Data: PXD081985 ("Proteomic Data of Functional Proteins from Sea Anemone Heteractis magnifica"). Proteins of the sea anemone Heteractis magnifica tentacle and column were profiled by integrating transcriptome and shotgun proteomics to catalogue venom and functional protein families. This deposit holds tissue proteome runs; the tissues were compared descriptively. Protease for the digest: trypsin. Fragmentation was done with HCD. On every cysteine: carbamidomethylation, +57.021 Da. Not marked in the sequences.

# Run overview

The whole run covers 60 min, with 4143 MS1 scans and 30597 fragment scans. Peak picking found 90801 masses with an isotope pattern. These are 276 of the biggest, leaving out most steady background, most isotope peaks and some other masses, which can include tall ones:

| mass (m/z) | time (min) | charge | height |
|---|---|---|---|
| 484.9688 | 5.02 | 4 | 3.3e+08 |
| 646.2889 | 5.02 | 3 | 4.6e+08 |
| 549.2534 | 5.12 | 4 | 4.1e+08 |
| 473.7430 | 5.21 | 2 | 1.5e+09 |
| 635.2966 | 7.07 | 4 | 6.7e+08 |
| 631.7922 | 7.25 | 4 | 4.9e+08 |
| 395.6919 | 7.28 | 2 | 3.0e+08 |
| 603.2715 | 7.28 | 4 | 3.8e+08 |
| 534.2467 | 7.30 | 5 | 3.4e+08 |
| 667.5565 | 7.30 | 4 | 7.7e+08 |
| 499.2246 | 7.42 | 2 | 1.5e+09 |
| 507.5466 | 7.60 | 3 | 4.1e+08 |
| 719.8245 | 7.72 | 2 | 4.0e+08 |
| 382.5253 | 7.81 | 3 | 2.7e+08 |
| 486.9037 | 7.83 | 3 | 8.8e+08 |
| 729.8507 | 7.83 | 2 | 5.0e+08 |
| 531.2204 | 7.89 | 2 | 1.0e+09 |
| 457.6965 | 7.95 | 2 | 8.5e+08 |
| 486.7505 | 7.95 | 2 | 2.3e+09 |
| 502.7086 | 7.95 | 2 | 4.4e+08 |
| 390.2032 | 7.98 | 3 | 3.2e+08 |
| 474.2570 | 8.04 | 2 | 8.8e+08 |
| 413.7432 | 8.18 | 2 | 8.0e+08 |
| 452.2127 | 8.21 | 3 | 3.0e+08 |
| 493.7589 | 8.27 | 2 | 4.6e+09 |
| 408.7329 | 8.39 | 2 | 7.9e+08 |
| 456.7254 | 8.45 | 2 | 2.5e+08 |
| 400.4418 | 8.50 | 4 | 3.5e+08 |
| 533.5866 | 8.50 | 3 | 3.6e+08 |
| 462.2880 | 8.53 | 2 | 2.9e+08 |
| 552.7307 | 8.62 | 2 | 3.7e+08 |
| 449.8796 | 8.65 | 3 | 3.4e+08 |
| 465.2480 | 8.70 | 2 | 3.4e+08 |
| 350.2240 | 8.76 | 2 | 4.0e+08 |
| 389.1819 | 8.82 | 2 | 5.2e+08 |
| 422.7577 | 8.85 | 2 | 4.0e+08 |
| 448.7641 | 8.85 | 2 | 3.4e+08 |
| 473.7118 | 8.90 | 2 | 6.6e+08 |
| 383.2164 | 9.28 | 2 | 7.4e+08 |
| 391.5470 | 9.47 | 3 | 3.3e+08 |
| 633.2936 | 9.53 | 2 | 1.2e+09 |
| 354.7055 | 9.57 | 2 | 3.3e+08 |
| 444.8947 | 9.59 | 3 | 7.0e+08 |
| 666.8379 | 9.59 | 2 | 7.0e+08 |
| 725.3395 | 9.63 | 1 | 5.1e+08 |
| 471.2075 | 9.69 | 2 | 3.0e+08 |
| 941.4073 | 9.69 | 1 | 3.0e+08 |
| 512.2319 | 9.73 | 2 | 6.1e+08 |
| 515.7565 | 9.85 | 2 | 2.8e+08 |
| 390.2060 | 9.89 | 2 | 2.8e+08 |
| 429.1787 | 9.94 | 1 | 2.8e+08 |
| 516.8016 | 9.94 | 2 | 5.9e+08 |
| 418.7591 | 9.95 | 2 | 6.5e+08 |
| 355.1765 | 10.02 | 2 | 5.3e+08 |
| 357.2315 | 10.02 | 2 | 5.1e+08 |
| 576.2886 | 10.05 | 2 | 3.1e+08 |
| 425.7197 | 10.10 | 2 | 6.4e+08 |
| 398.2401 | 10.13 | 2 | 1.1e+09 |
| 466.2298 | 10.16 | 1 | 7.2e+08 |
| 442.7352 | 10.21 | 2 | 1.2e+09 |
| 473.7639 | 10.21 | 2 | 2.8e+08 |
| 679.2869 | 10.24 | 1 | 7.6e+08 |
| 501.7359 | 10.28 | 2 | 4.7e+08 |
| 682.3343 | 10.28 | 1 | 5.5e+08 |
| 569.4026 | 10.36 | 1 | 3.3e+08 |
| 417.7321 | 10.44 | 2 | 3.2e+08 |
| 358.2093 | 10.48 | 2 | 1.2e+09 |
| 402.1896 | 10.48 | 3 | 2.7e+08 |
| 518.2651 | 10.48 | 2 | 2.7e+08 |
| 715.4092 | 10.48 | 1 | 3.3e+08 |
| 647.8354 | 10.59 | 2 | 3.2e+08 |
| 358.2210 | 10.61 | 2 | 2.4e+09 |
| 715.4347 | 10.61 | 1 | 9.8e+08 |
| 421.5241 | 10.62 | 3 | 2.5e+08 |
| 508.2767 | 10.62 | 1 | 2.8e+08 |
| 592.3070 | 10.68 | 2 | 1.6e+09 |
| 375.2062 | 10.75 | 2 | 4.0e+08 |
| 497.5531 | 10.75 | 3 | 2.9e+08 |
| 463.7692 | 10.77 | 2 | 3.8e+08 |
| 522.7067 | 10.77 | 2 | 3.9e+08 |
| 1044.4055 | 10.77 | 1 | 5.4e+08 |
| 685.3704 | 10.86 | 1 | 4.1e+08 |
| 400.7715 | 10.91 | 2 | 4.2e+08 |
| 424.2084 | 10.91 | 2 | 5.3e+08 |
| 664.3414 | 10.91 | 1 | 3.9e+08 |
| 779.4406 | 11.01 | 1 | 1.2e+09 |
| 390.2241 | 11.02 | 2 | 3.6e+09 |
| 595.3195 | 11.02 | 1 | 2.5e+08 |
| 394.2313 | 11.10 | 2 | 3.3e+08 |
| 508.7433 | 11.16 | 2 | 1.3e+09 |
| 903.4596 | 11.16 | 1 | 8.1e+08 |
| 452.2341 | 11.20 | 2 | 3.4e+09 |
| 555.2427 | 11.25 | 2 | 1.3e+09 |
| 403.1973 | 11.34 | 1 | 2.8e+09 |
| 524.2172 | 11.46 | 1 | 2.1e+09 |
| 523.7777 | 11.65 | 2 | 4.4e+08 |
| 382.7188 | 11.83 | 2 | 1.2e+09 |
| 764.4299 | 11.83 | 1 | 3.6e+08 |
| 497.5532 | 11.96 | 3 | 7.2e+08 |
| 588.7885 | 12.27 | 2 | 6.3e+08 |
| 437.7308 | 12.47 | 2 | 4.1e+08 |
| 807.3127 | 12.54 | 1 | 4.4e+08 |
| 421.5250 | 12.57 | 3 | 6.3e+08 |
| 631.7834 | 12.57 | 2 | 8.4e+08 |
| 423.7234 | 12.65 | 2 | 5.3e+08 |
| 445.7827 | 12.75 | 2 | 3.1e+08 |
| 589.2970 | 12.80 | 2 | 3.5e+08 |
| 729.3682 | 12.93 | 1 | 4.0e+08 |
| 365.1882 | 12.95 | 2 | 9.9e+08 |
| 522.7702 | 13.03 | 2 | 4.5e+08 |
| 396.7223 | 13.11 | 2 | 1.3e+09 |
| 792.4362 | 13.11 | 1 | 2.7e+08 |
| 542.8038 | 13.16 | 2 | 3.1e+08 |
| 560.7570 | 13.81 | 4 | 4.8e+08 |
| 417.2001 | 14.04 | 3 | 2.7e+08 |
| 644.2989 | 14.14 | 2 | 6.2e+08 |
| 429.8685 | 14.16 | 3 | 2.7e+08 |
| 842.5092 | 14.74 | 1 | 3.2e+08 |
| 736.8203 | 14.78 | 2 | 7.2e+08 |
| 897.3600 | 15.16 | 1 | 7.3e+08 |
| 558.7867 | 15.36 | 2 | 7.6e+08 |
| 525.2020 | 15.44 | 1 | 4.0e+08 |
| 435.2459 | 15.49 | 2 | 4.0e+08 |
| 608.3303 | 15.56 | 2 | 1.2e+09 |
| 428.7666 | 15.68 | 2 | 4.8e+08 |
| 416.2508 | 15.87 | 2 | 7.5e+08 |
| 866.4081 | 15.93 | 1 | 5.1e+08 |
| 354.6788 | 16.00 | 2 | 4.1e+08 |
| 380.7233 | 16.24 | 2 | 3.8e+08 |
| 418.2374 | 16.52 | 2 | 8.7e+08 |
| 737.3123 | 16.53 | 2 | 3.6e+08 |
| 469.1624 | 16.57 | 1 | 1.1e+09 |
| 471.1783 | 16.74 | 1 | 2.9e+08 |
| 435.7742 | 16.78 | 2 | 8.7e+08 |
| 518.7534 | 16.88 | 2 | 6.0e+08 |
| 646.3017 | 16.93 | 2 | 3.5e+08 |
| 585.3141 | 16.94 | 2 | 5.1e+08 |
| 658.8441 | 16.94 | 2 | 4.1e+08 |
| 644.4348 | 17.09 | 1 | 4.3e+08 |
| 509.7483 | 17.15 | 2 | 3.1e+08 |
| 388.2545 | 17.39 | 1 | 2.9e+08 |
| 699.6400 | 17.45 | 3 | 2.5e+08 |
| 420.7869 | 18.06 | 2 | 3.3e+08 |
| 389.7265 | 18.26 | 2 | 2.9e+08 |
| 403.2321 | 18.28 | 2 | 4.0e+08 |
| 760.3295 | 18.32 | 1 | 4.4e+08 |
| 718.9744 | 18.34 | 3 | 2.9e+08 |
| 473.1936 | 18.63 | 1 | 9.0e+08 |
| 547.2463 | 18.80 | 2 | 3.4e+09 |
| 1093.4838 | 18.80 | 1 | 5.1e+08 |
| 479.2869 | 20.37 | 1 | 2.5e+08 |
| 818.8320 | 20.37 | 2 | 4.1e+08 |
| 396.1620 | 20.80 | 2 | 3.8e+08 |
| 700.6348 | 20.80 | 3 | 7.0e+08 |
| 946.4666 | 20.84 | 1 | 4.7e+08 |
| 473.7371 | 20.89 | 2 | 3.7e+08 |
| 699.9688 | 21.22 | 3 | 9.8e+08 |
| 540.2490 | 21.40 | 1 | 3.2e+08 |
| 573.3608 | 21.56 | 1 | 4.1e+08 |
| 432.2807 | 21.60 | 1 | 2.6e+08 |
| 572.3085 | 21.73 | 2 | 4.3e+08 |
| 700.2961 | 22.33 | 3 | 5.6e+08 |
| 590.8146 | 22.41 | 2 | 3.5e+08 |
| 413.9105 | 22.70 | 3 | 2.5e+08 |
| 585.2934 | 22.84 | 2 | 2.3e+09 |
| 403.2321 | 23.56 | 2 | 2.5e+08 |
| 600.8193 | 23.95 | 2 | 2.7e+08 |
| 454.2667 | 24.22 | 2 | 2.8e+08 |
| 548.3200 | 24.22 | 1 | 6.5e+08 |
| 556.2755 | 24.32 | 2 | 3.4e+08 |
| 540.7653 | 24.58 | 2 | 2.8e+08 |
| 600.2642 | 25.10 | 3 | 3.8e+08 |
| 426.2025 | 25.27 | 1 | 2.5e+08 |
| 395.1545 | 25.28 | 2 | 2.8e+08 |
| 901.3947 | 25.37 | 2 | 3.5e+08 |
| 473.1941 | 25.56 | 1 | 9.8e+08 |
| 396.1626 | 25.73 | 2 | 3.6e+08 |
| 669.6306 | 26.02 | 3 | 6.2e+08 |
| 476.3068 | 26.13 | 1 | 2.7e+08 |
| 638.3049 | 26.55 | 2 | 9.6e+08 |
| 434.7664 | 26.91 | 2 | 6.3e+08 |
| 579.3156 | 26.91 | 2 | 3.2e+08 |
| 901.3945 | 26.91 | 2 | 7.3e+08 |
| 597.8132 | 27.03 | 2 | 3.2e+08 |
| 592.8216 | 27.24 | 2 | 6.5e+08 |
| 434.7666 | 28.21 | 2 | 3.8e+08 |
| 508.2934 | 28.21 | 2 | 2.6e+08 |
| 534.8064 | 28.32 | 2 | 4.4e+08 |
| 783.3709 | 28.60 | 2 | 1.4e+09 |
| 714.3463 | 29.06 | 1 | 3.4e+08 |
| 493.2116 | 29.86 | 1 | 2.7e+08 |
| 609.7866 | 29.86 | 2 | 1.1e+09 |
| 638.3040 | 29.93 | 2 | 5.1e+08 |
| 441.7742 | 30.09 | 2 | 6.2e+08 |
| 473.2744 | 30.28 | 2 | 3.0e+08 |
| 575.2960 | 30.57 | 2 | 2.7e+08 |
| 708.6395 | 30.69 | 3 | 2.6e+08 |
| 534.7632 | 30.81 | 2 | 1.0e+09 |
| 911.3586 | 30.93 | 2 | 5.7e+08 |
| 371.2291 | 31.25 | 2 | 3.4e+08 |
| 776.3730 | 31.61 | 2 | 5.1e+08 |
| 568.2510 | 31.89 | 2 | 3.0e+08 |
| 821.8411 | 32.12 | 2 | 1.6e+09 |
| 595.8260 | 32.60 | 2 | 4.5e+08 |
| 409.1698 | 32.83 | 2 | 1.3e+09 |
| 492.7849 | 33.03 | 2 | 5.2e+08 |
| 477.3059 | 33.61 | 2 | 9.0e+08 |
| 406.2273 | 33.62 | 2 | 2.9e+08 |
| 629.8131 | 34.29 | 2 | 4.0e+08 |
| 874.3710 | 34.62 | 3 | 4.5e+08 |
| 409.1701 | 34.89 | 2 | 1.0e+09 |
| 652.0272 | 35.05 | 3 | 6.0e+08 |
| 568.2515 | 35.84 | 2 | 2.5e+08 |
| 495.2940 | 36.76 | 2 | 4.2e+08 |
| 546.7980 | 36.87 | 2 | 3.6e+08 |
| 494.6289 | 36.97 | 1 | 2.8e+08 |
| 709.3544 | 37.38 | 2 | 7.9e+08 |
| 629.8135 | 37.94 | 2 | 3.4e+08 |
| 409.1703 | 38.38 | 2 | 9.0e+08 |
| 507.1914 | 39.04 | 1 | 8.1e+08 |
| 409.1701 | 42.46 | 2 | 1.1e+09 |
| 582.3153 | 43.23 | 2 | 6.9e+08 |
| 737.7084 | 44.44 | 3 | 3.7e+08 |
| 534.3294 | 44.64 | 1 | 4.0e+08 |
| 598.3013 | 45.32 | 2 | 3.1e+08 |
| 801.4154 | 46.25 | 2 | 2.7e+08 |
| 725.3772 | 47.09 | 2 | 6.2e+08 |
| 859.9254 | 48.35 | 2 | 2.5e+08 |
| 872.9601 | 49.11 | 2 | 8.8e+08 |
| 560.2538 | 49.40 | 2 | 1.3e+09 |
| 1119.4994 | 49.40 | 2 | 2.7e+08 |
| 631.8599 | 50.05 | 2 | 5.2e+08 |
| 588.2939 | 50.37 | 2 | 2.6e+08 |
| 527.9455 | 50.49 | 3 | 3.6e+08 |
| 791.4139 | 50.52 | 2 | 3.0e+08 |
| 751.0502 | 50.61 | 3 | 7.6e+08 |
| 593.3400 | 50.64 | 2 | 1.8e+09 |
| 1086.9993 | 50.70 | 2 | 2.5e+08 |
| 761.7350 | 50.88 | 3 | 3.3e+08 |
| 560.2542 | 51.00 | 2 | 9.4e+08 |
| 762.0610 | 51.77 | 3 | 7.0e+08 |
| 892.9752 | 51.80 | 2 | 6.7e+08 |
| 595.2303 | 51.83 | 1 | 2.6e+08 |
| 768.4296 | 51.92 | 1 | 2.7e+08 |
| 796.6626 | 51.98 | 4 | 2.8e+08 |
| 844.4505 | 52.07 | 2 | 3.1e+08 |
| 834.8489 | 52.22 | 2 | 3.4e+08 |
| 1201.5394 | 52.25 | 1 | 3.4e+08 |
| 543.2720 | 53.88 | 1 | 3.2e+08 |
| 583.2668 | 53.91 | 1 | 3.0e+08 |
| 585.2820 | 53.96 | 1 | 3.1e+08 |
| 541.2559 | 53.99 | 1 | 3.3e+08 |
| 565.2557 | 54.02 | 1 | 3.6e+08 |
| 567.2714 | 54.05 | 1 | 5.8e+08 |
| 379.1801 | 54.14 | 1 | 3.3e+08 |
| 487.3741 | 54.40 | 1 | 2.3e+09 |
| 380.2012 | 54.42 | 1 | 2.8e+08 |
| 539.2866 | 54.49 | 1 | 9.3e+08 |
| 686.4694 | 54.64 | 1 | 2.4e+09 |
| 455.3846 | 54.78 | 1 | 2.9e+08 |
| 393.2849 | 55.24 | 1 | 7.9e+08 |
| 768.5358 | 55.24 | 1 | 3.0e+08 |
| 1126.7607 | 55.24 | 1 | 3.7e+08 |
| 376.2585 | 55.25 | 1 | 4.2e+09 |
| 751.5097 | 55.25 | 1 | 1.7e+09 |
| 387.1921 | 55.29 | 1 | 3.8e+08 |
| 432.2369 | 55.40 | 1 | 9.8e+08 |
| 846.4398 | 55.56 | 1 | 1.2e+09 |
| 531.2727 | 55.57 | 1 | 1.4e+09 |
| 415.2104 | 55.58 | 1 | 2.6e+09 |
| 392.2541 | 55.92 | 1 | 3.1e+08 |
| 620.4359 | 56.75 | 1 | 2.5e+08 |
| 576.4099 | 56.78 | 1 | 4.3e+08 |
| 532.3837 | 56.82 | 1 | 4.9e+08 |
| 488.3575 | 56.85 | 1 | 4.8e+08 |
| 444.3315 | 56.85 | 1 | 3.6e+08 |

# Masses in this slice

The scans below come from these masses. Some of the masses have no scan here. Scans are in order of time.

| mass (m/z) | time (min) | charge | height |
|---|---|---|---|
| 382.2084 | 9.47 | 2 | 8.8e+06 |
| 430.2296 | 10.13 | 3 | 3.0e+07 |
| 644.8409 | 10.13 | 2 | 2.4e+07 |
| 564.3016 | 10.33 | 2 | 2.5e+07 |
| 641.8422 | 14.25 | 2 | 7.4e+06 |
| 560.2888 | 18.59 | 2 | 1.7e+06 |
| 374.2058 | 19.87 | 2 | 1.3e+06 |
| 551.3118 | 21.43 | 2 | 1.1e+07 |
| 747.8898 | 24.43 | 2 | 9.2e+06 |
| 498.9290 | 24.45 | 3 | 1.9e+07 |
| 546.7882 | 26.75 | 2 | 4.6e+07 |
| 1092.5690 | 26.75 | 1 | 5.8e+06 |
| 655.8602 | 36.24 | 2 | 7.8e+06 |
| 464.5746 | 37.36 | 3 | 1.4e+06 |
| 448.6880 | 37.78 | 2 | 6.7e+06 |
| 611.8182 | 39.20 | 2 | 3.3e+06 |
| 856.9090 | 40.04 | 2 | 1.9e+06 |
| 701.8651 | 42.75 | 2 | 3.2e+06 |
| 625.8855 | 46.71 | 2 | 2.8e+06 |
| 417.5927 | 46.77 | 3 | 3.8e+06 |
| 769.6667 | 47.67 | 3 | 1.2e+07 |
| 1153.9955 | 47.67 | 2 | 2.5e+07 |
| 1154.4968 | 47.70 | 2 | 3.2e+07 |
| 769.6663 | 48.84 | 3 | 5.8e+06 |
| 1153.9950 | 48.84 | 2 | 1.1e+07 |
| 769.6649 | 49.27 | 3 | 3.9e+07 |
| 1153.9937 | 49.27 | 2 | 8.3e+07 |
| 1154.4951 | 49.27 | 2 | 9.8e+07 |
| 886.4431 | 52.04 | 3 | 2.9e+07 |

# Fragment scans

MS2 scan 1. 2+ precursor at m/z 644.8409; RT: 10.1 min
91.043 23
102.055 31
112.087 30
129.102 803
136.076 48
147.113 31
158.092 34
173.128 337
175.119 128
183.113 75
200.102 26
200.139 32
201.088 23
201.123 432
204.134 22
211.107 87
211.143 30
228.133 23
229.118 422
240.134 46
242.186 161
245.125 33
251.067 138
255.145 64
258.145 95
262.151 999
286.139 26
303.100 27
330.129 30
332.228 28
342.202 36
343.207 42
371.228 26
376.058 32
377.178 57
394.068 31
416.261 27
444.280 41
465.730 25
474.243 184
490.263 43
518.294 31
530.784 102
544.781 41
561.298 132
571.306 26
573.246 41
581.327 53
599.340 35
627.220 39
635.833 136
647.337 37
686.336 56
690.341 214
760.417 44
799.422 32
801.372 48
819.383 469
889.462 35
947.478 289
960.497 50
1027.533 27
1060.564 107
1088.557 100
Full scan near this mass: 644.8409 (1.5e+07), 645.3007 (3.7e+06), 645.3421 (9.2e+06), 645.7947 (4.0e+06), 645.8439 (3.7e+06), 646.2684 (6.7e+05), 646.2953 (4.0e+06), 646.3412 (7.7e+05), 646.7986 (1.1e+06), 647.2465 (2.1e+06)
Peptide call: SIGAAELEGEKGK, confident, 99%
Interpreted peaks: immonium E = 102.06, y1-H2O = 129.10, y1 = 147.11, a2 = 173.13, b2-H2O = 183.11, int(GAA) = 200.10, b2 = 201.12, y2 = 204.13, b3-H2O = 240.13, b3 = 258.15, y3 = 332.23, y5 = 518.29, y11++ = 544.78, parent-H2O++ = 635.83, y6 = 647.34, y7 = 760.42, y8 = 889.46, y9 = 960.50, y11 = 1088.56

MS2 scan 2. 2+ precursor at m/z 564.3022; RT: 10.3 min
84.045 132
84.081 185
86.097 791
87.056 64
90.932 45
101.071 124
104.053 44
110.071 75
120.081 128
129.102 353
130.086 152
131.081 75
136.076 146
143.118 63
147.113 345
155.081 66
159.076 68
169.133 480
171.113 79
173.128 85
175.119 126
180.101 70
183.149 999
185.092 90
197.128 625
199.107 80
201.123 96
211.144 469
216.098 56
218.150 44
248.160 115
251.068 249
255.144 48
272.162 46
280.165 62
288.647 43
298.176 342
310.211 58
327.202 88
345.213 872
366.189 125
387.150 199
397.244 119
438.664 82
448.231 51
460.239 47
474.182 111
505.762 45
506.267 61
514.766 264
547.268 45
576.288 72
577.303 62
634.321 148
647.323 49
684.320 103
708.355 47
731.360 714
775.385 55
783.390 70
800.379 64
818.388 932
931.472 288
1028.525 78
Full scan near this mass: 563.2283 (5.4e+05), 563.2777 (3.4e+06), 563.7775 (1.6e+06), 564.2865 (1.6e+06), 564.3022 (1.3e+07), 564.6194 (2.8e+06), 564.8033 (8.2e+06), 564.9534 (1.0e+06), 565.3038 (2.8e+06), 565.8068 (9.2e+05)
Peptide call: unknown

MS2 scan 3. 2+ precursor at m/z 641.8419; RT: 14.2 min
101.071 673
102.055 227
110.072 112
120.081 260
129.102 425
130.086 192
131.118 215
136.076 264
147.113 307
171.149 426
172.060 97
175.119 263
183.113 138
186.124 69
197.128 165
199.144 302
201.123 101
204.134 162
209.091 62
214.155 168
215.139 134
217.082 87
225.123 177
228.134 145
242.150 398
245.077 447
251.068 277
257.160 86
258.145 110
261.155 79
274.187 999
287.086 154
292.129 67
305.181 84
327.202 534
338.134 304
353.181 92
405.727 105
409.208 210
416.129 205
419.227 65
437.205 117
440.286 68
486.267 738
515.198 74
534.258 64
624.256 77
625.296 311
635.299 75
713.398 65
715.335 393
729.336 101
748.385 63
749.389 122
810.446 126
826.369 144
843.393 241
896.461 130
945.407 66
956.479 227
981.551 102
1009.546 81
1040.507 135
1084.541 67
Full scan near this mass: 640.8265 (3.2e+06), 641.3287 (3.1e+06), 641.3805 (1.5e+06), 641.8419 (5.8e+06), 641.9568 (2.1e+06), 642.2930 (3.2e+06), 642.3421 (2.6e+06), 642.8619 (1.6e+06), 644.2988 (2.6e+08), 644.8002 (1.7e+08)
Peptide call: VVQLQGGDPDVR, confident, 99%
Interpreted peaks: immonium Q = 101.07, a2 = 171.15, y1 = 175.12, b2 = 199.14, y2-NH3 = 257.16, y2 = 274.19, b3 = 327.20, b4 = 440.29, y4 = 486.27, y10-NH3++ = 534.26, y7 = 715.34, y8-NH3 = 826.37, y8 = 843.39, y9 = 956.48, y10 = 1084.54

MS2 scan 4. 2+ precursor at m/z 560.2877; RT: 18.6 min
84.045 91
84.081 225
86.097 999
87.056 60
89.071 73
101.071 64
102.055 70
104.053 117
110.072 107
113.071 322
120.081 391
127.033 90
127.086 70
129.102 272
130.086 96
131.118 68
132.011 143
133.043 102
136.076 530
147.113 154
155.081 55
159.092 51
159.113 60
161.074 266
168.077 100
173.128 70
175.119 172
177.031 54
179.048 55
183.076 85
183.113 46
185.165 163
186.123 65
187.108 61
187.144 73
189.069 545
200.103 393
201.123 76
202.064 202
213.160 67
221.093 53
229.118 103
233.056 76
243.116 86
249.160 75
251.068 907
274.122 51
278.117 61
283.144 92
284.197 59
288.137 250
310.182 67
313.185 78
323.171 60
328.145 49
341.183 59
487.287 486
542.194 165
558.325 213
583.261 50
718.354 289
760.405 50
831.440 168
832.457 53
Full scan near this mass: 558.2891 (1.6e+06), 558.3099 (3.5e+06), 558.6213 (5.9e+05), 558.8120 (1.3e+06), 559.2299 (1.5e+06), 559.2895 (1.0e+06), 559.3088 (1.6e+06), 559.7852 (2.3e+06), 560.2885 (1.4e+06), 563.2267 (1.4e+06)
Peptide call: GMVLCAPGSVK as its M+1 isotope, confident, 99%
Interpreted peaks: immonium K-NH3 = 84.08, immonium L/I = 86.10, immonium M = 104.05, y1-H2O = 129.10, y1-NH3 = 130.09, immonium C(cam) = 133.04, y1 = 147.11, a2 = 161.07, b2 = 189.07, b3 = 288.14, int(PGSV) = 341.18, y5 = 487.29, y6 = 558.33, y7 = 718.35, y8 = 831.44

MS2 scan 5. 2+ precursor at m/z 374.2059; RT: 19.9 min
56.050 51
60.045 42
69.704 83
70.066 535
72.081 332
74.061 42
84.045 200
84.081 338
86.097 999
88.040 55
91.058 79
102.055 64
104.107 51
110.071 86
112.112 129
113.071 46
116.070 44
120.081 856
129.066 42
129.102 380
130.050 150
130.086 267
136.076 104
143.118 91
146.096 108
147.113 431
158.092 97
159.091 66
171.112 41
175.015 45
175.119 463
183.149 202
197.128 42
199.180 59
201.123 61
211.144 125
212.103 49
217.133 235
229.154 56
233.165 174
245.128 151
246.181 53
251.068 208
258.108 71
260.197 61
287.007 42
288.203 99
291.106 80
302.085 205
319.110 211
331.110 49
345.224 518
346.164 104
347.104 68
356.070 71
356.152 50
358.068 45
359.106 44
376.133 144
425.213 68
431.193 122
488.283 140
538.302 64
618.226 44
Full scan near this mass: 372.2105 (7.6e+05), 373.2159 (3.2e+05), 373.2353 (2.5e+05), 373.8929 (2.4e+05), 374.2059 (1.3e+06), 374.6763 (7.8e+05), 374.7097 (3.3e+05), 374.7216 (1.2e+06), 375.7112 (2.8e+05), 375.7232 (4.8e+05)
Peptide call: [Delta:H(2)C(2)]-FAADAVK, possible, 55%; something unlisted, possible, 45%
Interpreted peaks: immonium V = 72.08, immonium K-NH3 = 84.08, immonium D = 88.04, immonium F = 120.08, y1-H2O = 129.10, y1-NH3 = 130.09, a1 = 146.10, y1 = 147.11, a2 = 217.13, y2-NH3 = 229.15, b2 = 245.13, y2 = 246.18, int(AAD) = 258.11, b4 = 431.19

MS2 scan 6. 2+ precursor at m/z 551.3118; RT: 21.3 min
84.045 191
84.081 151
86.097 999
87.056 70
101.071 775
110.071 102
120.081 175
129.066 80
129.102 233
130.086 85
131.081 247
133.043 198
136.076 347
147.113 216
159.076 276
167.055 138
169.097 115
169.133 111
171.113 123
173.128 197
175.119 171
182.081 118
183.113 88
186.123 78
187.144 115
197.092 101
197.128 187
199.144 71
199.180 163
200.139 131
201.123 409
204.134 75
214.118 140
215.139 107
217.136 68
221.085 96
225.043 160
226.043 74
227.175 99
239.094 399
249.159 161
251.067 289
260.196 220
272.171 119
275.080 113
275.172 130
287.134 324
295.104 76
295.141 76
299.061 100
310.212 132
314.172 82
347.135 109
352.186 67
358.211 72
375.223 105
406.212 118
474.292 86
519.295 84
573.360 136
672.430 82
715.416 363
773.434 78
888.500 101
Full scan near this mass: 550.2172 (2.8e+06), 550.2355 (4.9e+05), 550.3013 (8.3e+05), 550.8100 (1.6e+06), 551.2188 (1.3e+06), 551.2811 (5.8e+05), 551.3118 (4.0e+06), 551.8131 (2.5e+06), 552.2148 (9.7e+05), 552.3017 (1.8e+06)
Peptide call: VNDTVVVDIK, confident, 99%
Interpreted peaks: immonium K-NH3 = 84.08, immonium L/I = 86.10, immonium N = 87.06, y1-H2O = 129.10, y1-NH3 = 130.09, y1 = 147.11, a2 = 186.12, b2-NH3 = 197.09, b2 = 214.12, y2 = 260.20, int(VVD) = 314.17, y3 = 375.22, y4 = 474.29, y5 = 573.36, y6 = 672.43, y8 = 888.50

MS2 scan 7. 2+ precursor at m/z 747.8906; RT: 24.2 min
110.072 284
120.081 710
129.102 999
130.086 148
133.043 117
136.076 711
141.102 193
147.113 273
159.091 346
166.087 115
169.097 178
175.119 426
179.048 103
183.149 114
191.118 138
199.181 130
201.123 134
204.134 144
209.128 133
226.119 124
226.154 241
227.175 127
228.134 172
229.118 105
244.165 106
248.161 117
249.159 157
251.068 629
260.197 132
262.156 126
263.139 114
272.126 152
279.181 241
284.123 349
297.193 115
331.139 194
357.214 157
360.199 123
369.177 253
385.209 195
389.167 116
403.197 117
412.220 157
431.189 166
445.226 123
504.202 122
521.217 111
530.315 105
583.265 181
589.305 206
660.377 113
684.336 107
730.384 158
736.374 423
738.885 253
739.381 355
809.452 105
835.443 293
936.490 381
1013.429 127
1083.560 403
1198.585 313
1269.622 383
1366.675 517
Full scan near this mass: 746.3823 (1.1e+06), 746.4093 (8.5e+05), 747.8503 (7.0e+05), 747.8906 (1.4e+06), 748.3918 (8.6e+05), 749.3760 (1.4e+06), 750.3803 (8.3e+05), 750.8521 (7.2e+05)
Peptide call: KPADFTVFTQGAGR, confident, 99%
Interpreted peaks: immonium F = 120.08, y1 = 175.12, b2-NH3 = 209.13, b2 = 226.15, b3-H2O = 279.18, int(PAD) = 284.12, b3 = 297.19, y4 = 360.20, b4 = 412.22, int(PADF) = 431.19, b8-NH3++ = 445.23, y6 = 589.31, y7 = 736.37, parent-H2O++ = 738.89, parent-NH3++ = 739.38, y8 = 835.44, y9 = 936.49, y10 = 1083.56, y11 = 1198.59, y12 = 1269.62, y13 = 1366.68

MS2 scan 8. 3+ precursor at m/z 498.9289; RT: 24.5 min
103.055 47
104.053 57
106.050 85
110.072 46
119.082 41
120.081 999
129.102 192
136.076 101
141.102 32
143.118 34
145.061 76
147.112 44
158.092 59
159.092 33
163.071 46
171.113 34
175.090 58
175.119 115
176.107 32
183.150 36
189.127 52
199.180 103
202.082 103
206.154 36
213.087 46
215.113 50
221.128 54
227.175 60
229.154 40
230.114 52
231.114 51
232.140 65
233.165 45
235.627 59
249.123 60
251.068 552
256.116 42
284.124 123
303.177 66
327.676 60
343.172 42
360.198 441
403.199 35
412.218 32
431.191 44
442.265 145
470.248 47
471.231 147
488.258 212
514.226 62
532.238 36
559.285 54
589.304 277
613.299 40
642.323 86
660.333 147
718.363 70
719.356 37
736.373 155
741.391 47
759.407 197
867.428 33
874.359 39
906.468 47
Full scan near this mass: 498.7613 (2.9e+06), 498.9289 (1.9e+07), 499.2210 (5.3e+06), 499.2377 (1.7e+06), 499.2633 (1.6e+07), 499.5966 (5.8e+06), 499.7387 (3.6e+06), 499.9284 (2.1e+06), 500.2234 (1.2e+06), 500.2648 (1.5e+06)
Same neutral mass as scan 7, at another charge and at about the same time. The peaks in common include scan 7's b4, y1, y4, y6 and y7.
Peptide call: KPADFTVFTQGAGR, confident, 99%
Interpreted peaks: immonium F = 120.08, y1-NH3 = 158.09, y1 = 175.12, y2-NH3 = 215.11, int(FT-CO) = 221.13, int(TQ) = 230.11, int(FT-H2O) = 231.11, y2 = 232.14, int(FT) = 249.12, int(PAD) = 284.12, y3 = 303.18, y4-NH3 = 343.17, y4 = 360.20, b4 = 412.22, int(PADF) = 431.19, y5-NH3 = 471.23, y5 = 488.26, int(PADFT) = 532.24, b5 = 559.29, y6 = 589.30, b6-H2O = 642.32, b6 = 660.33, y7-H2O = 718.36, y7 = 736.37, b7-H2O = 741.39, b7 = 759.41, b8 = 906.47

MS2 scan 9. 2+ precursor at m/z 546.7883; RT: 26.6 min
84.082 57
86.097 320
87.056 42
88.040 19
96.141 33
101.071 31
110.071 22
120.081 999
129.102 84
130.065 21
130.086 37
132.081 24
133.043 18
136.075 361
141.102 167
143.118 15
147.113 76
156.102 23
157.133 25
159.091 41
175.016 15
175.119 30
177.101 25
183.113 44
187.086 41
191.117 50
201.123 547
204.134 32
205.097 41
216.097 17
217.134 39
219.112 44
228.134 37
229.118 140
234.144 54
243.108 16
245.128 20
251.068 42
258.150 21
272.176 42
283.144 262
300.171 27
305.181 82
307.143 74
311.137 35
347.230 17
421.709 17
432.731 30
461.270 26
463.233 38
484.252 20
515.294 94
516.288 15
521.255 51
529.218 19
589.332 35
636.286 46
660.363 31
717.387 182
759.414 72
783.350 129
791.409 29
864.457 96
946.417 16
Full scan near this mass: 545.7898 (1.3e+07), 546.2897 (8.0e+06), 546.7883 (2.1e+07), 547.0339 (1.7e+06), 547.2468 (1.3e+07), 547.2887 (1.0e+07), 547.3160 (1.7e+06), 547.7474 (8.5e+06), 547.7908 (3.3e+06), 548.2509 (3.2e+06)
Peptide call: DLFGAQNLSK, confident, 99%
Interpreted peaks: immonium K-NH3 = 84.08, immonium L/I = 86.10, immonium N = 87.06, a1 = 88.04, immonium Q = 101.07, immonium F = 120.08, y1-H2O = 129.10, y1-NH3 = 130.09, y1 = 147.11, int(FG-CO) = 177.10, a2 = 201.12, int(FG) = 205.10, int(NL) = 228.13, b2 = 229.12, y2 = 234.14, int(QN) = 243.11, y3 = 347.23, y8++ = 432.73, y4 = 461.27, y5 = 589.33, y6 = 660.36, y7 = 717.39, y8 = 864.46

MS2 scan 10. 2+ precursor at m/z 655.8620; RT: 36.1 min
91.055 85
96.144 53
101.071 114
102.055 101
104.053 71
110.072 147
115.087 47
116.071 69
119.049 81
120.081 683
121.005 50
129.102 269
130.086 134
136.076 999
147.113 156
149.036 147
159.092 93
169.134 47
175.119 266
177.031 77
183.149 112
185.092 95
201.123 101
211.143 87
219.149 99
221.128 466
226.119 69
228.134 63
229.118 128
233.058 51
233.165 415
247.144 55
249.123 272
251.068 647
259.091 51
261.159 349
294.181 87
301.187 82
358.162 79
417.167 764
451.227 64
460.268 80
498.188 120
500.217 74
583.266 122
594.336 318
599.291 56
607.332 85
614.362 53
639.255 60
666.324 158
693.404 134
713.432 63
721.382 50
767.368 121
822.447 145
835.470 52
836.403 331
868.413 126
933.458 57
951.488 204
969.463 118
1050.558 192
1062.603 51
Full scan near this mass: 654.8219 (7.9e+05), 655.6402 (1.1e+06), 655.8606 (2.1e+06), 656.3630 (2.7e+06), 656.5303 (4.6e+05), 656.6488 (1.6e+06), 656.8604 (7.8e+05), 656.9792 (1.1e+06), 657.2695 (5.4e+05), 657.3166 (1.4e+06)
Peptide call: LFVEEVPRPQP, probable, 90%
Interpreted peaks: immonium Q = 101.07, immonium E = 102.06, y1 = 116.07, immonium F = 120.08, y2-H2O = 226.12, a2 = 233.17, b2 = 261.16, int(VEE) = 358.16, y5 = 594.34, y6 = 693.40, y7 = 822.45, y8 = 951.49, y9 = 1050.56

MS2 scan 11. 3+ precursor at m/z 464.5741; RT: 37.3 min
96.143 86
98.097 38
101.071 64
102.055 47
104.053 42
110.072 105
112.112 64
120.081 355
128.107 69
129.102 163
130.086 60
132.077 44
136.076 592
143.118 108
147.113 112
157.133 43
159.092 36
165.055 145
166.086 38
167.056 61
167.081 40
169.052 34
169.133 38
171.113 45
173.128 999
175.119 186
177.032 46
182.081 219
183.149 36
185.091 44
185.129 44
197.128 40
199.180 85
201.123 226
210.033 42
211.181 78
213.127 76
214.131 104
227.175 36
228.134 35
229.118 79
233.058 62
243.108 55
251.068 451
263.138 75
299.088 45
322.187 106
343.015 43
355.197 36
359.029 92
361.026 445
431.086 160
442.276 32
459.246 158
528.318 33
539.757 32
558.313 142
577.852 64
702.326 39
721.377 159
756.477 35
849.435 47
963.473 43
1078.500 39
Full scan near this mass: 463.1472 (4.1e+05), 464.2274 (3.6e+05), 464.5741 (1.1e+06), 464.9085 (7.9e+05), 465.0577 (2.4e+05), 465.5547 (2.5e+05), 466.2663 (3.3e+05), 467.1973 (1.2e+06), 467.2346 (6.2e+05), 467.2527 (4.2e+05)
Peptide call: SILDNQYVHFR, confident, 99%
Interpreted peaks: immonium Q = 101.07, immonium H = 110.07, immonium F = 120.08, immonium Y = 136.08, a2 = 173.13, y1 = 175.12, int(IL-CO) = 199.18, b2 = 201.12, int(IL) = 227.18, int(LD) = 229.12, int(NQ) = 243.11, int(YV) = 263.14, y2 = 322.19, y3 = 459.25, y8++ = 539.76, y4 = 558.31, y5 = 721.38, y6 = 849.44, y7 = 963.47, y8 = 1078.50

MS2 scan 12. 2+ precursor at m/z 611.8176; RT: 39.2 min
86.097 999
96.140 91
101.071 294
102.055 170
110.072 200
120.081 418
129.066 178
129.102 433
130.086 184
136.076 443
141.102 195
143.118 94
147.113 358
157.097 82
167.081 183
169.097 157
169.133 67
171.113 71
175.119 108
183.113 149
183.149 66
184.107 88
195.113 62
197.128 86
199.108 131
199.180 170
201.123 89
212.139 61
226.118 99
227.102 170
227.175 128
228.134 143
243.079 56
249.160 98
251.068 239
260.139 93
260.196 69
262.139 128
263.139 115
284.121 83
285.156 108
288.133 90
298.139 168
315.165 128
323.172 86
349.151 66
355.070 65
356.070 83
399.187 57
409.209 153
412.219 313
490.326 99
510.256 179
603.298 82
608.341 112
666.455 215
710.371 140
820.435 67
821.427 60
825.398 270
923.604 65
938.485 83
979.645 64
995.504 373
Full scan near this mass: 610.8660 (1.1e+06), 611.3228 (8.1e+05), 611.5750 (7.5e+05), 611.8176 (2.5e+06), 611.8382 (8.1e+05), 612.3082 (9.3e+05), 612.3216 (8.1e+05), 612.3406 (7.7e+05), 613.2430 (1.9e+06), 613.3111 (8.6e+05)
Peptide call: GAVGLDSLTFDK, confident, 99%
Interpreted peaks: immonium L/I = 86.10, a2 = 101.07, immonium F = 120.08, b2 = 129.07, y1-H2O = 129.10, y1-NH3 = 130.09, int(AV-CO) = 143.12, y1 = 147.11, int(VG) = 157.10, int(AV) = 171.11, int(SL-H2O) = 183.11, int(SL) = 201.12, b3 = 228.13, y2 = 262.14, b4 = 285.16, y3 = 409.21, y4 = 510.26, y6 = 710.37, y7 = 825.40, y8 = 938.49, y9 = 995.50

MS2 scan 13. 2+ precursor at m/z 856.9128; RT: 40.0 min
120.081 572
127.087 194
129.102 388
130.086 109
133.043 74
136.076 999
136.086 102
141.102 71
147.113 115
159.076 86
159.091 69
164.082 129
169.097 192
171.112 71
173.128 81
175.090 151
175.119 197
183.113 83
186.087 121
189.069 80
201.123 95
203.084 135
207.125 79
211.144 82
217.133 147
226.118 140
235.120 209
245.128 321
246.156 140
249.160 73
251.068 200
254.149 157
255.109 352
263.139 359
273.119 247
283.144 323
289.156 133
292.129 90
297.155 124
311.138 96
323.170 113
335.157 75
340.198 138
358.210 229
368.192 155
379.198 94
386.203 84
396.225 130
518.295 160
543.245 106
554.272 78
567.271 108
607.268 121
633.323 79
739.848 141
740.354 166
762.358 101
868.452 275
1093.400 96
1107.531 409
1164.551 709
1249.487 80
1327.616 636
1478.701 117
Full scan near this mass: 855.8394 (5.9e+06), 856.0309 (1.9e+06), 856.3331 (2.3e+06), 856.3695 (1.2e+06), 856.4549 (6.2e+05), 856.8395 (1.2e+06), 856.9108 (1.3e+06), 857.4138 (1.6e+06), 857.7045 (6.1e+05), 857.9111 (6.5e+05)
Peptide call: GGASIYGPTFEDEITR, confident, 99%
Interpreted peaks: immonium F = 120.08, immonium Y = 136.08, int(AS) = 159.08, int(SI-CO) = 173.13, y1 = 175.12, int(SI-H2O) = 183.11, b3 = 186.09, int(SI) = 201.12, b4-H2O = 255.11, b4 = 273.12, a5 = 358.21, b5-H2O = 368.19, b5 = 386.20, y4 = 518.30, y9++ = 554.27, y5 = 633.32, y6 = 762.36, y9 = 1107.53, y10 = 1164.55, y11 = 1327.62

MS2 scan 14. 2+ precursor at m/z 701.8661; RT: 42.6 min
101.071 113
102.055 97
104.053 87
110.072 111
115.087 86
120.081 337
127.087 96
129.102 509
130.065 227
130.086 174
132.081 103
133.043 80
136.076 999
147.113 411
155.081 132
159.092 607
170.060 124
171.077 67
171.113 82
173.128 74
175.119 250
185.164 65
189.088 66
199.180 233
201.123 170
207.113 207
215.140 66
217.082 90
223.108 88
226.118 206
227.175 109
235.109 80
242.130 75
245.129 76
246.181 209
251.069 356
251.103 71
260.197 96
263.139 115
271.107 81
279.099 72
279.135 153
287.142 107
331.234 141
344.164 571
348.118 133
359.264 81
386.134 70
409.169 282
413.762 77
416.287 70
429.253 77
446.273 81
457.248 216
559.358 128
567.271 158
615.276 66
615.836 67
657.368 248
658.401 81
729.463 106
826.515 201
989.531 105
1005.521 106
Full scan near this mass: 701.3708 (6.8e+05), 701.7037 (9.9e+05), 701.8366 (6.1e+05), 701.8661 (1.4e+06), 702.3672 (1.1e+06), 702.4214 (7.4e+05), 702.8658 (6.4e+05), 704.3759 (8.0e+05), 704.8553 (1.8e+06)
Peptide call: WTDENVDLVALK, probable, 90%
Interpreted peaks: immonium E = 102.06, y1-H2O = 129.10, y1-NH3 = 130.09, y1 = 147.11, immonium W = 159.09, y2 = 260.20, y3 = 331.23, y6 = 658.40

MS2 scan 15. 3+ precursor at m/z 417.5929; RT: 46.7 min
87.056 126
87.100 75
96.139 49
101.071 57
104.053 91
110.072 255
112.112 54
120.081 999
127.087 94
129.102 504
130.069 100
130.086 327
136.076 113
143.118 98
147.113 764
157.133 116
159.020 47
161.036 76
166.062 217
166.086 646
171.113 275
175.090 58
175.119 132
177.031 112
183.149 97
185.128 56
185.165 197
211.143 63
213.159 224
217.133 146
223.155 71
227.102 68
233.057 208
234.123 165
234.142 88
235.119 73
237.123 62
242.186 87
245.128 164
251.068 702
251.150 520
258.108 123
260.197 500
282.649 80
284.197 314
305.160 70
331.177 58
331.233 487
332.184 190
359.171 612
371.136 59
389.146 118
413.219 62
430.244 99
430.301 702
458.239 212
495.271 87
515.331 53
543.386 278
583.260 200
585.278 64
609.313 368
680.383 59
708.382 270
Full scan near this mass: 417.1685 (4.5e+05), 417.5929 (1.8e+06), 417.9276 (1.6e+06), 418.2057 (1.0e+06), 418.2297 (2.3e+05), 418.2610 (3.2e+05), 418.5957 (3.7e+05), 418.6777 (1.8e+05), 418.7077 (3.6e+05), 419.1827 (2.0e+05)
Peptide call: IHPFNVLVALK, confident, 99%
Interpreted peaks: immonium N = 87.06, immonium H = 110.07, immonium F = 120.08, y1-H2O = 129.10, y1-NH3 = 130.09, int(VA-CO) = 143.12, y1 = 147.11, int(AL-CO) = 157.13, int(VA) = 171.11, int(AL) = 185.13, int(VL-CO) = 185.17, int(VL) = 213.16, int(PF-CO) = 217.13, a2 = 223.16, int(HP) = 235.12, y2-H2O = 242.19, int(PF) = 245.13, b2 = 251.15, y2 = 260.20, int(LVA) = 284.20, b5++ = 305.16, y3 = 331.23, int(PFN) = 359.17, y4 = 430.30, int(PFNV) = 458.24, b4 = 495.27, y5 = 543.39, b5 = 609.31, a6 = 680.38, b6 = 708.38

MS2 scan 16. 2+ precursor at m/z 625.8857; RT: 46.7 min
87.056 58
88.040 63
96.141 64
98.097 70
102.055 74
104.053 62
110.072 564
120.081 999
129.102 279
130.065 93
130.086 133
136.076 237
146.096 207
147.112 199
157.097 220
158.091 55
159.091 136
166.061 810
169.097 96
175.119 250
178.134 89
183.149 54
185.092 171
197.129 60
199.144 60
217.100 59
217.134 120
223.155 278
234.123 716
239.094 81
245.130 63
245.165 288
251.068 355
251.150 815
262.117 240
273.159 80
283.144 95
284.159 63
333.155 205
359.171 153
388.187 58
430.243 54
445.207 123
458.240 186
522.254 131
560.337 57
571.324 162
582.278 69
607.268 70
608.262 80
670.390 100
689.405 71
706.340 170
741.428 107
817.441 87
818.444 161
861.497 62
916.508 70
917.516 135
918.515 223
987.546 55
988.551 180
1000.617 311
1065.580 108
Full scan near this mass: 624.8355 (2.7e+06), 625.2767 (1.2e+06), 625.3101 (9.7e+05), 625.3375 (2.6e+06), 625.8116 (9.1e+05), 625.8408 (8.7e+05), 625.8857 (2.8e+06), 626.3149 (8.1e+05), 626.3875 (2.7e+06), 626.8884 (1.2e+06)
Peptide call: IHPFNVLVALK, unlikely, 25%; something unlisted, likely, 75%
Interpreted peaks: immonium N = 87.06, immonium H = 110.07, immonium F = 120.08, y1-H2O = 129.10, y1-NH3 = 130.09, y1 = 147.11, a2 = 223.16, b2 = 251.15, int(PFN) = 359.17, int(PFNV) = 458.24, int(PFNVL) = 571.32, int(PFNVLV) = 670.39, y9 = 1000.62

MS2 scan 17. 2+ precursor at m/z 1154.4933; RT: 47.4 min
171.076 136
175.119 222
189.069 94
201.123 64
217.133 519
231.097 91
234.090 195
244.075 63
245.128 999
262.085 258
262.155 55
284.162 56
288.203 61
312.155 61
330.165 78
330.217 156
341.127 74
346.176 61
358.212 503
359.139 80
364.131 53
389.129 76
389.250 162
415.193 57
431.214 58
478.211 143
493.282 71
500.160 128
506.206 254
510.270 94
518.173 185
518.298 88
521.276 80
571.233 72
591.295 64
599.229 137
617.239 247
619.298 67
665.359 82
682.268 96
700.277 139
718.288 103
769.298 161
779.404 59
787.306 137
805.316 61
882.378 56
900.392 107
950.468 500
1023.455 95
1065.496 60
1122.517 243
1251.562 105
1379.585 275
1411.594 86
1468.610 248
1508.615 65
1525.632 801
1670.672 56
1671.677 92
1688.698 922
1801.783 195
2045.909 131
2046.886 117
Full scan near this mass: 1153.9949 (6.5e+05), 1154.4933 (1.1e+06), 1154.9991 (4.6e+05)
Peptide call: CTPFIYGGCEGN[Deamidated]GNNFETLR as its M+1 isotope, probable, 90%
Interpreted peaks: y1 = 175.12, int(PF-CO) = 217.13, int(ET) = 231.10, a2 = 234.09, b2-H2O = 244.08, int(PF) = 245.13, b2 = 262.09, y2 = 288.20, b3-H2O = 341.13, int(TPF) = 346.18, int(PFI) = 358.21, b3 = 359.14, y3 = 389.25, a4 = 478.21, b4 = 506.21, y4 = 518.30, int(PFIY) = 521.28, y5 = 665.36, y6 = 779.40, y8 = 950.47, y18++ = 1023.46, y9 = 1065.50, y10 = 1122.52, y11 = 1251.56, y12 = 1411.59, y13 = 1468.61, y14-NH3 = 1508.62, y14 = 1525.63, y15-H2O = 1670.67, y15-NH3 = 1671.68, y15 = 1688.70, y16 = 1801.78, y18 = 2045.91

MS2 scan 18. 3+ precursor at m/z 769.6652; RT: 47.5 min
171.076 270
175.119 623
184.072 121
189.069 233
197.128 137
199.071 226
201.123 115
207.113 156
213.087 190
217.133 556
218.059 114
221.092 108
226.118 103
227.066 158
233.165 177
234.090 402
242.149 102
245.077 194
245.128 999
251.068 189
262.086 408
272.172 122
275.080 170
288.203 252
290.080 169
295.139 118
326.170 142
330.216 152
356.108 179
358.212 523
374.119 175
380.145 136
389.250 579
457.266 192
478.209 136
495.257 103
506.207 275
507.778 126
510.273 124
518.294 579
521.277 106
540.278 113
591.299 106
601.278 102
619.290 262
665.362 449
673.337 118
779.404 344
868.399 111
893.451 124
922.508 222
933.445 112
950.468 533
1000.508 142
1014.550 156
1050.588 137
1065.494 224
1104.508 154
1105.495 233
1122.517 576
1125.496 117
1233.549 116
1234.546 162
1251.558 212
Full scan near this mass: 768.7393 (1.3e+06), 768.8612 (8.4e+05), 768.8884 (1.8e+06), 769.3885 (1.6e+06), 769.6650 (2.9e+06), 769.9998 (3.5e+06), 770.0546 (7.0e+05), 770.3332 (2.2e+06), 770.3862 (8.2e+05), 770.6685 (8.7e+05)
Peptide call: CTPFIYGGCEGN[Deamidated]GNNFETLR, confident, 99%
Interpreted peaks: y1 = 175.12, int(PF-CO) = 217.13, int(GC) = 218.06, int(YG) = 221.09, a2 = 234.09, int(PF) = 245.13, b2 = 262.09, int(GGC) = 275.08, y2 = 288.20, int(CE) = 290.08, int(PFI) = 358.21, y3 = 389.25, a4 = 478.21, b4 = 506.21, y4 = 518.29, int(PFIY) = 521.28, a5 = 591.30, b5-H2O = 601.28, b5 = 619.29, y5 = 665.36, y6 = 779.40, y7 = 893.45, y8-NH3 = 933.45, y8 = 950.47, y9 = 1065.49, y10-H2O = 1104.51, y10-NH3 = 1105.50, y10 = 1122.52, y11-H2O = 1233.55, y11-H2O M+1 = 1234.55, y11 = 1251.56

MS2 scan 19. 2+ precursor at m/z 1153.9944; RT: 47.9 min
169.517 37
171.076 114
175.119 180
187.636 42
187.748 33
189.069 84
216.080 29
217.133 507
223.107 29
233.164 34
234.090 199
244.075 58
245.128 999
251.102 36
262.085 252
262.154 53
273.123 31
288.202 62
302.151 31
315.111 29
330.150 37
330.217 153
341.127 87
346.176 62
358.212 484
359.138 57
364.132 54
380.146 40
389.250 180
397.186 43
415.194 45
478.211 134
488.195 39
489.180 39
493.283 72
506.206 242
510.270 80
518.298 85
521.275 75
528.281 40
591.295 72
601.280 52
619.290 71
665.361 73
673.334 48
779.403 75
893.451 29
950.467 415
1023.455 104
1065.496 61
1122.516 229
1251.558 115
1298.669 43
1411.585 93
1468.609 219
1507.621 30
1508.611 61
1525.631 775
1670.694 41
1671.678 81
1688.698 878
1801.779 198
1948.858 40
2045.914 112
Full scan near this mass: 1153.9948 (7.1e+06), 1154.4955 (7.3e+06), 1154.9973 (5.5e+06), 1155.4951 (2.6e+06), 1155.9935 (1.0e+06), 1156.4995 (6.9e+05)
Same neutral mass as scan 18, in a different charge state and at about the same time. Shared peaks include that scan's y3, y5, y6, y7, y8, y9, y10 and y11.
Peptide call: CTPFIYGGCEGN[Deamidated]GNNFETLR, confident, 99%
Interpreted peaks: y1 = 175.12, int(PF-CO) = 217.13, a2 = 234.09, b2-H2O = 244.08, int(PF) = 245.13, b2 = 262.09, y2 = 288.20, b3-H2O = 341.13, int(TPF) = 346.18, int(PFI) = 358.21, b3 = 359.14, y3 = 389.25, a4 = 478.21, b4-H2O = 488.20, b4 = 506.21, int(PFIY) = 521.28, a5 = 591.30, b5-H2O = 601.28, b5 = 619.29, y5 = 665.36, y6 = 779.40, y7 = 893.45, y8 = 950.47, y18++ = 1023.46, y9 = 1065.50, y10 = 1122.52, y11 = 1251.56, y12 = 1411.59, y13 = 1468.61, y14-H2O = 1507.62, y14-NH3 = 1508.61, y14 = 1525.63, y15-H2O = 1670.69, y15-NH3 = 1671.68, y15 = 1688.70, y16 = 1801.78, y17 = 1948.86, y18 = 2045.91

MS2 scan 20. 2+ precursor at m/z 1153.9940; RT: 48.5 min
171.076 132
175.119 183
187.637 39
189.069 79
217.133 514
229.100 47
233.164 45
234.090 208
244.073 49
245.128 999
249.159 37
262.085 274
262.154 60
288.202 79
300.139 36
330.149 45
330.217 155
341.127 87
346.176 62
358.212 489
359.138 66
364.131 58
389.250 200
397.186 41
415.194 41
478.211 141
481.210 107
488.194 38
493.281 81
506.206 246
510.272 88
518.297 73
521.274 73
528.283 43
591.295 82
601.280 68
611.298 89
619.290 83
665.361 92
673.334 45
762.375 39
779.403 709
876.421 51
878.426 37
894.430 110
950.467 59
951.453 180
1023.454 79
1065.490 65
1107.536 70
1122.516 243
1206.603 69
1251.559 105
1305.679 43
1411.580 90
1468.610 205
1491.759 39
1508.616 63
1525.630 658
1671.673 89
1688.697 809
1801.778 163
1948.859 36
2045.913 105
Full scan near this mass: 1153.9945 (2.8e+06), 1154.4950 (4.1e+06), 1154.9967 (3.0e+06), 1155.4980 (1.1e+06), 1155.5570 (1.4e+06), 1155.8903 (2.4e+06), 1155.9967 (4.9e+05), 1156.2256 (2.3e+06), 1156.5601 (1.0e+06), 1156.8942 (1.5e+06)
Same neutral mass as scan 18, in a different charge state. A modification may sit on another residue here, which would move the fragments between the two sites. Shared peaks include that scan's y2, y3, y4, y5, y6, y9, y10 and y11.
Peptide call: CTPFIYGGCEGNGN[Deamidated]NFETLR, probable, 95%
Interpreted peaks: y1 = 175.12, int(PF-CO) = 217.13, a2 = 234.09, b2-H2O = 244.07, int(PF) = 245.13, b2 = 262.09, y2 = 288.20, b3-H2O = 341.13, int(TPF) = 346.18, int(PFI) = 358.21, b3 = 359.14, y3 = 389.25, a4 = 478.21, b4-H2O = 488.19, b4 = 506.21, y4 = 518.30, int(PFIY) = 521.27, a5 = 591.30, b5-H2O = 601.28, b5 = 619.29, y5 = 665.36, y6-NH3 = 762.38, y6 = 779.40, y7-H2O = 876.42, y7 = 894.43, y8 = 951.45, y18++ = 1023.45, y9 = 1065.49, y10 = 1122.52, y11 = 1251.56, y12 = 1411.58, y13 = 1468.61, y14-NH3 = 1508.62, y14 = 1525.63, y15-NH3 = 1671.67, y15 = 1688.70, y16 = 1801.78, y17 = 1948.86, y18 = 2045.91

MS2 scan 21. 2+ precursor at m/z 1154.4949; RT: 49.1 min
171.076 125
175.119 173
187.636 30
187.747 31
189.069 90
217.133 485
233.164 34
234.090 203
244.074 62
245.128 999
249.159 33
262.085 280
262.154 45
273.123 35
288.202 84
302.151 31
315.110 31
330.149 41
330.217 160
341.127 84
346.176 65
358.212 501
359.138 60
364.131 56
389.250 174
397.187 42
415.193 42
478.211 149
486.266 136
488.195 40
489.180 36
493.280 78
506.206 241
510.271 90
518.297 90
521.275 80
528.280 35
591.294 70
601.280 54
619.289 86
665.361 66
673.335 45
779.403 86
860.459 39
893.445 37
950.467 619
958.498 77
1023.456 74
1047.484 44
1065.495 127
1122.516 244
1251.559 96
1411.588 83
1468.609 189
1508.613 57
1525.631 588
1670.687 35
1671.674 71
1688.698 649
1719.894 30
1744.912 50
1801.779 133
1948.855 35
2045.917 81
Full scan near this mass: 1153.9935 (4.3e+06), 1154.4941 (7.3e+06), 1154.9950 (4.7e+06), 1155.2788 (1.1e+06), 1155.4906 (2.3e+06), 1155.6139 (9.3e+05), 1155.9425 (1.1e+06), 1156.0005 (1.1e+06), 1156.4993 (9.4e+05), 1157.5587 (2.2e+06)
Peptide call: CTPFIYGGCEGN[Deamidated]GNNFETLR as its M+1 isotope, probable, 90%
Interpreted peaks: y1 = 175.12, int(PF-CO) = 217.13, a2 = 234.09, b2-H2O = 244.07, int(PF) = 245.13, b2 = 262.09, y2 = 288.20, b3-H2O = 341.13, int(TPF) = 346.18, int(PFI) = 358.21, b3 = 359.14, y3 = 389.25, a4 = 478.21, b4-H2O = 488.20, b4 = 506.21, y4 = 518.30, int(PFIY) = 521.28, a5 = 591.29, b5-H2O = 601.28, b5 = 619.29, y5 = 665.36, y6 = 779.40, y7 = 893.45, y8 = 950.47, y18++ = 1023.46, y9-H2O = 1047.48, y9 = 1065.50, y10 = 1122.52, y11 = 1251.56, y12 = 1411.59, y13 = 1468.61, y14-NH3 = 1508.61, y14 = 1525.63, y15-H2O = 1670.69, y15-NH3 = 1671.67, y15 = 1688.70, y16 = 1801.78, y17 = 1948.86, y18 = 2045.92

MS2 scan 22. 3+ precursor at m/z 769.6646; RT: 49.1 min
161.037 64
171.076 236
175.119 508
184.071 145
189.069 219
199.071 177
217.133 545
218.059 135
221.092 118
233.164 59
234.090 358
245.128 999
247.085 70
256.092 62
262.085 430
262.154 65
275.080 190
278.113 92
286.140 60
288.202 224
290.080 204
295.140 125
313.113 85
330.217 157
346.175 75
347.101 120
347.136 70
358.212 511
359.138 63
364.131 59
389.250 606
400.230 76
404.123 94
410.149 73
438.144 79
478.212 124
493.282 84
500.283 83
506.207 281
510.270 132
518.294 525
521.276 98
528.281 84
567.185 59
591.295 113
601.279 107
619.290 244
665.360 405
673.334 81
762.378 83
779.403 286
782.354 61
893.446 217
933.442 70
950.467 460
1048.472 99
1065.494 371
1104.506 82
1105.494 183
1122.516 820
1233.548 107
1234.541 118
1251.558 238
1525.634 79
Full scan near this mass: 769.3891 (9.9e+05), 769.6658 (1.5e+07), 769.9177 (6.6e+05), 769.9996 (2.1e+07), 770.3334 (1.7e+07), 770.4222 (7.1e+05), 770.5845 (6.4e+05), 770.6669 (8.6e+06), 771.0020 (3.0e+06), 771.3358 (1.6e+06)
The same neutral mass as scan 20, in a different charge state. A modification may sit on another residue here, which would move the fragments between the two sites. Recurring here: scan 20's y3, y4, y5, y6, y9, y10, y11 and y14.
Peptide call: CTPFIYGGCEGN[Deamidated]GNNFETLR, confident, 99%
Interpreted peaks: y1 = 175.12, int(PF-CO) = 217.13, int(GC) = 218.06, int(YG) = 221.09, a2 = 234.09, int(PF) = 245.13, b2 = 262.09, int(GGC) = 275.08, int(YGG) = 278.11, y2 = 288.20, int(CE) = 290.08, int(TPF) = 346.18, int(GCE) = 347.10, int(PFI) = 358.21, b3 = 359.14, y3 = 389.25, int(GGCE) = 404.12, int(YGGC) = 438.14, a4 = 478.21, y4-H2O = 500.28, b4 = 506.21, y4 = 518.29, int(PFIY) = 521.28, a5 = 591.30, b5-H2O = 601.28, b5 = 619.29, y5 = 665.36, y6-NH3 = 762.38, y6 = 779.40, b6 = 782.35, y7 = 893.45, y8-NH3 = 933.44, y8 = 950.47, y9-NH3 = 1048.47, y9 = 1065.49, y10-H2O = 1104.51, y10-NH3 = 1105.49, y10 = 1122.52, y11-H2O = 1233.55, y11-NH3 = 1234.54, y11 = 1251.56, y14 = 1525.63

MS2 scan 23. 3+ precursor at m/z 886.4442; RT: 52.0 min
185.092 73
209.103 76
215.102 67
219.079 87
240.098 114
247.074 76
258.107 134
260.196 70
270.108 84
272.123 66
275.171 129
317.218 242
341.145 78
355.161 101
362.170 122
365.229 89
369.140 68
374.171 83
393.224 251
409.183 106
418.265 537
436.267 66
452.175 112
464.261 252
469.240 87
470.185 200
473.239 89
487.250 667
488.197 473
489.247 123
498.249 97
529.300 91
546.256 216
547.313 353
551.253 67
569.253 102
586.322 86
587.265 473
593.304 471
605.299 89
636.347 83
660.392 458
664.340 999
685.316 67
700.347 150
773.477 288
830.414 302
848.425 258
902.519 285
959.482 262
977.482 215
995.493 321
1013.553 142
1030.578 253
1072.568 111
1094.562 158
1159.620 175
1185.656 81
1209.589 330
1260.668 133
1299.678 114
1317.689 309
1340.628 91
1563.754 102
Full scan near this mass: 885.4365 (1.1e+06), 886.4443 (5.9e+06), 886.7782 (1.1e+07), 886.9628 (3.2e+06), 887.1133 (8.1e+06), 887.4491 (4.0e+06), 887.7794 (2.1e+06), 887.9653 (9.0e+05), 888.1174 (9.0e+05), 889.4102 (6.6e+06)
Peptide call: AAIHAEAPSFVDMGTEQEILETGIK, confident, 99%
Interpreted peaks: int(PS) = 185.09, int(HA) = 209.10, int(VD) = 215.10, int(DM-CO) = 219.08, int(EQ-H2O) = 240.10, int(DM) = 247.07, int(EQ) = 258.11, y2 = 260.20, int(AEA) = 272.12, y3 = 317.22, int(FVD) = 362.17, a4 = 365.23, b4 = 393.22, int(HAEA) = 409.18, y4 = 418.27, a5 = 436.27, b5 = 464.26, int(TEQE) = 488.20, b10-H2O++ = 489.25, b10++ = 498.25, y5-H2O = 529.30, int(PSFVD) = 546.26, y5 = 547.31, b6 = 593.30, b12++ = 605.30, a7 = 636.35, y6 = 660.39, b7 = 664.34, y7 = 773.48, b9-H2O = 830.41, b9 = 848.43, y8 = 902.52, b10-H2O = 977.48, b10 = 995.49, y9-NH3 = 1013.55, y9 = 1030.58, b11 = 1094.56, y10 = 1159.62, b12 = 1209.59, y11 = 1260.67, y12-H2O = 1299.68, y12 = 1317.69, b13 = 1340.63, y14 = 1563.75

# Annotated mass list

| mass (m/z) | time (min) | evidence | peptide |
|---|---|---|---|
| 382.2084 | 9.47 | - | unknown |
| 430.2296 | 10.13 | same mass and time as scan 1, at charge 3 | SIGAAELEGEKGK |
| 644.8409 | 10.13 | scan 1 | SIGAAELEGEKGK |
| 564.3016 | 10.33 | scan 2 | unknown |
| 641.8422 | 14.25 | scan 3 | VVQLQGGDPDVR |
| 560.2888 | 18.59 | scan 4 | GMVLCAPGSVK as its M+1 isotope |
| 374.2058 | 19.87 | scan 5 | [Delta:H(2)C(2)]-FAADAVK (uncertain) |
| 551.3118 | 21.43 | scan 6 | VNDTVVVDIK |
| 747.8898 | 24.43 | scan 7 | KPADFTVFTQGAGR |
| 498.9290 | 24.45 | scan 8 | KPADFTVFTQGAGR |
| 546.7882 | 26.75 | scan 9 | DLFGAQNLSK |
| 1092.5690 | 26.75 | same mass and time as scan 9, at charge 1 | DLFGAQNLSK |
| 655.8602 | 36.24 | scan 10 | LFVEEVPRPQP |
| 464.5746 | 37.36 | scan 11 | SILDNQYVHFR |
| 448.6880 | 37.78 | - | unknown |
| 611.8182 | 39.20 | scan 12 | GAVGLDSLTFDK |
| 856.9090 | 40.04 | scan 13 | GGASIYGPTFEDEITR |
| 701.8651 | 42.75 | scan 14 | WTDENVDLVALK |
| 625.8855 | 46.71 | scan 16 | IHPFNVLVALK (only a guess) |
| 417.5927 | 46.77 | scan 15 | IHPFNVLVALK |
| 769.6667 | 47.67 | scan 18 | CTPFIYGGCEGN[Deamidated]GNNFETLR |
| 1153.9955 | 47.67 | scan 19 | CTPFIYGGCEGN[Deamidated]GNNFETLR |
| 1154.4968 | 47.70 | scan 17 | CTPFIYGGCEGN[Deamidated]GNNFETLR as its M+1 isotope |
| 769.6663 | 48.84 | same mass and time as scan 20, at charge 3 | CTPFIYGGCEGNGN[Deamidated]NFETLR |
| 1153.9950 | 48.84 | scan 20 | CTPFIYGGCEGNGN[Deamidated]NFETLR |
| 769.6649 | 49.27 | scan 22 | CTPFIYGGCEGN[Deamidated]GNNFETLR |
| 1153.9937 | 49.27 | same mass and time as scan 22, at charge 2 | CTPFIYGGCEGN[Deamidated]GNNFETLR |
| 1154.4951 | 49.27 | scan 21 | CTPFIYGGCEGN[Deamidated]GNNFETLR as its M+1 isotope |
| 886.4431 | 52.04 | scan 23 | AAIHAEAPSFVDMGTEQEILETGIK |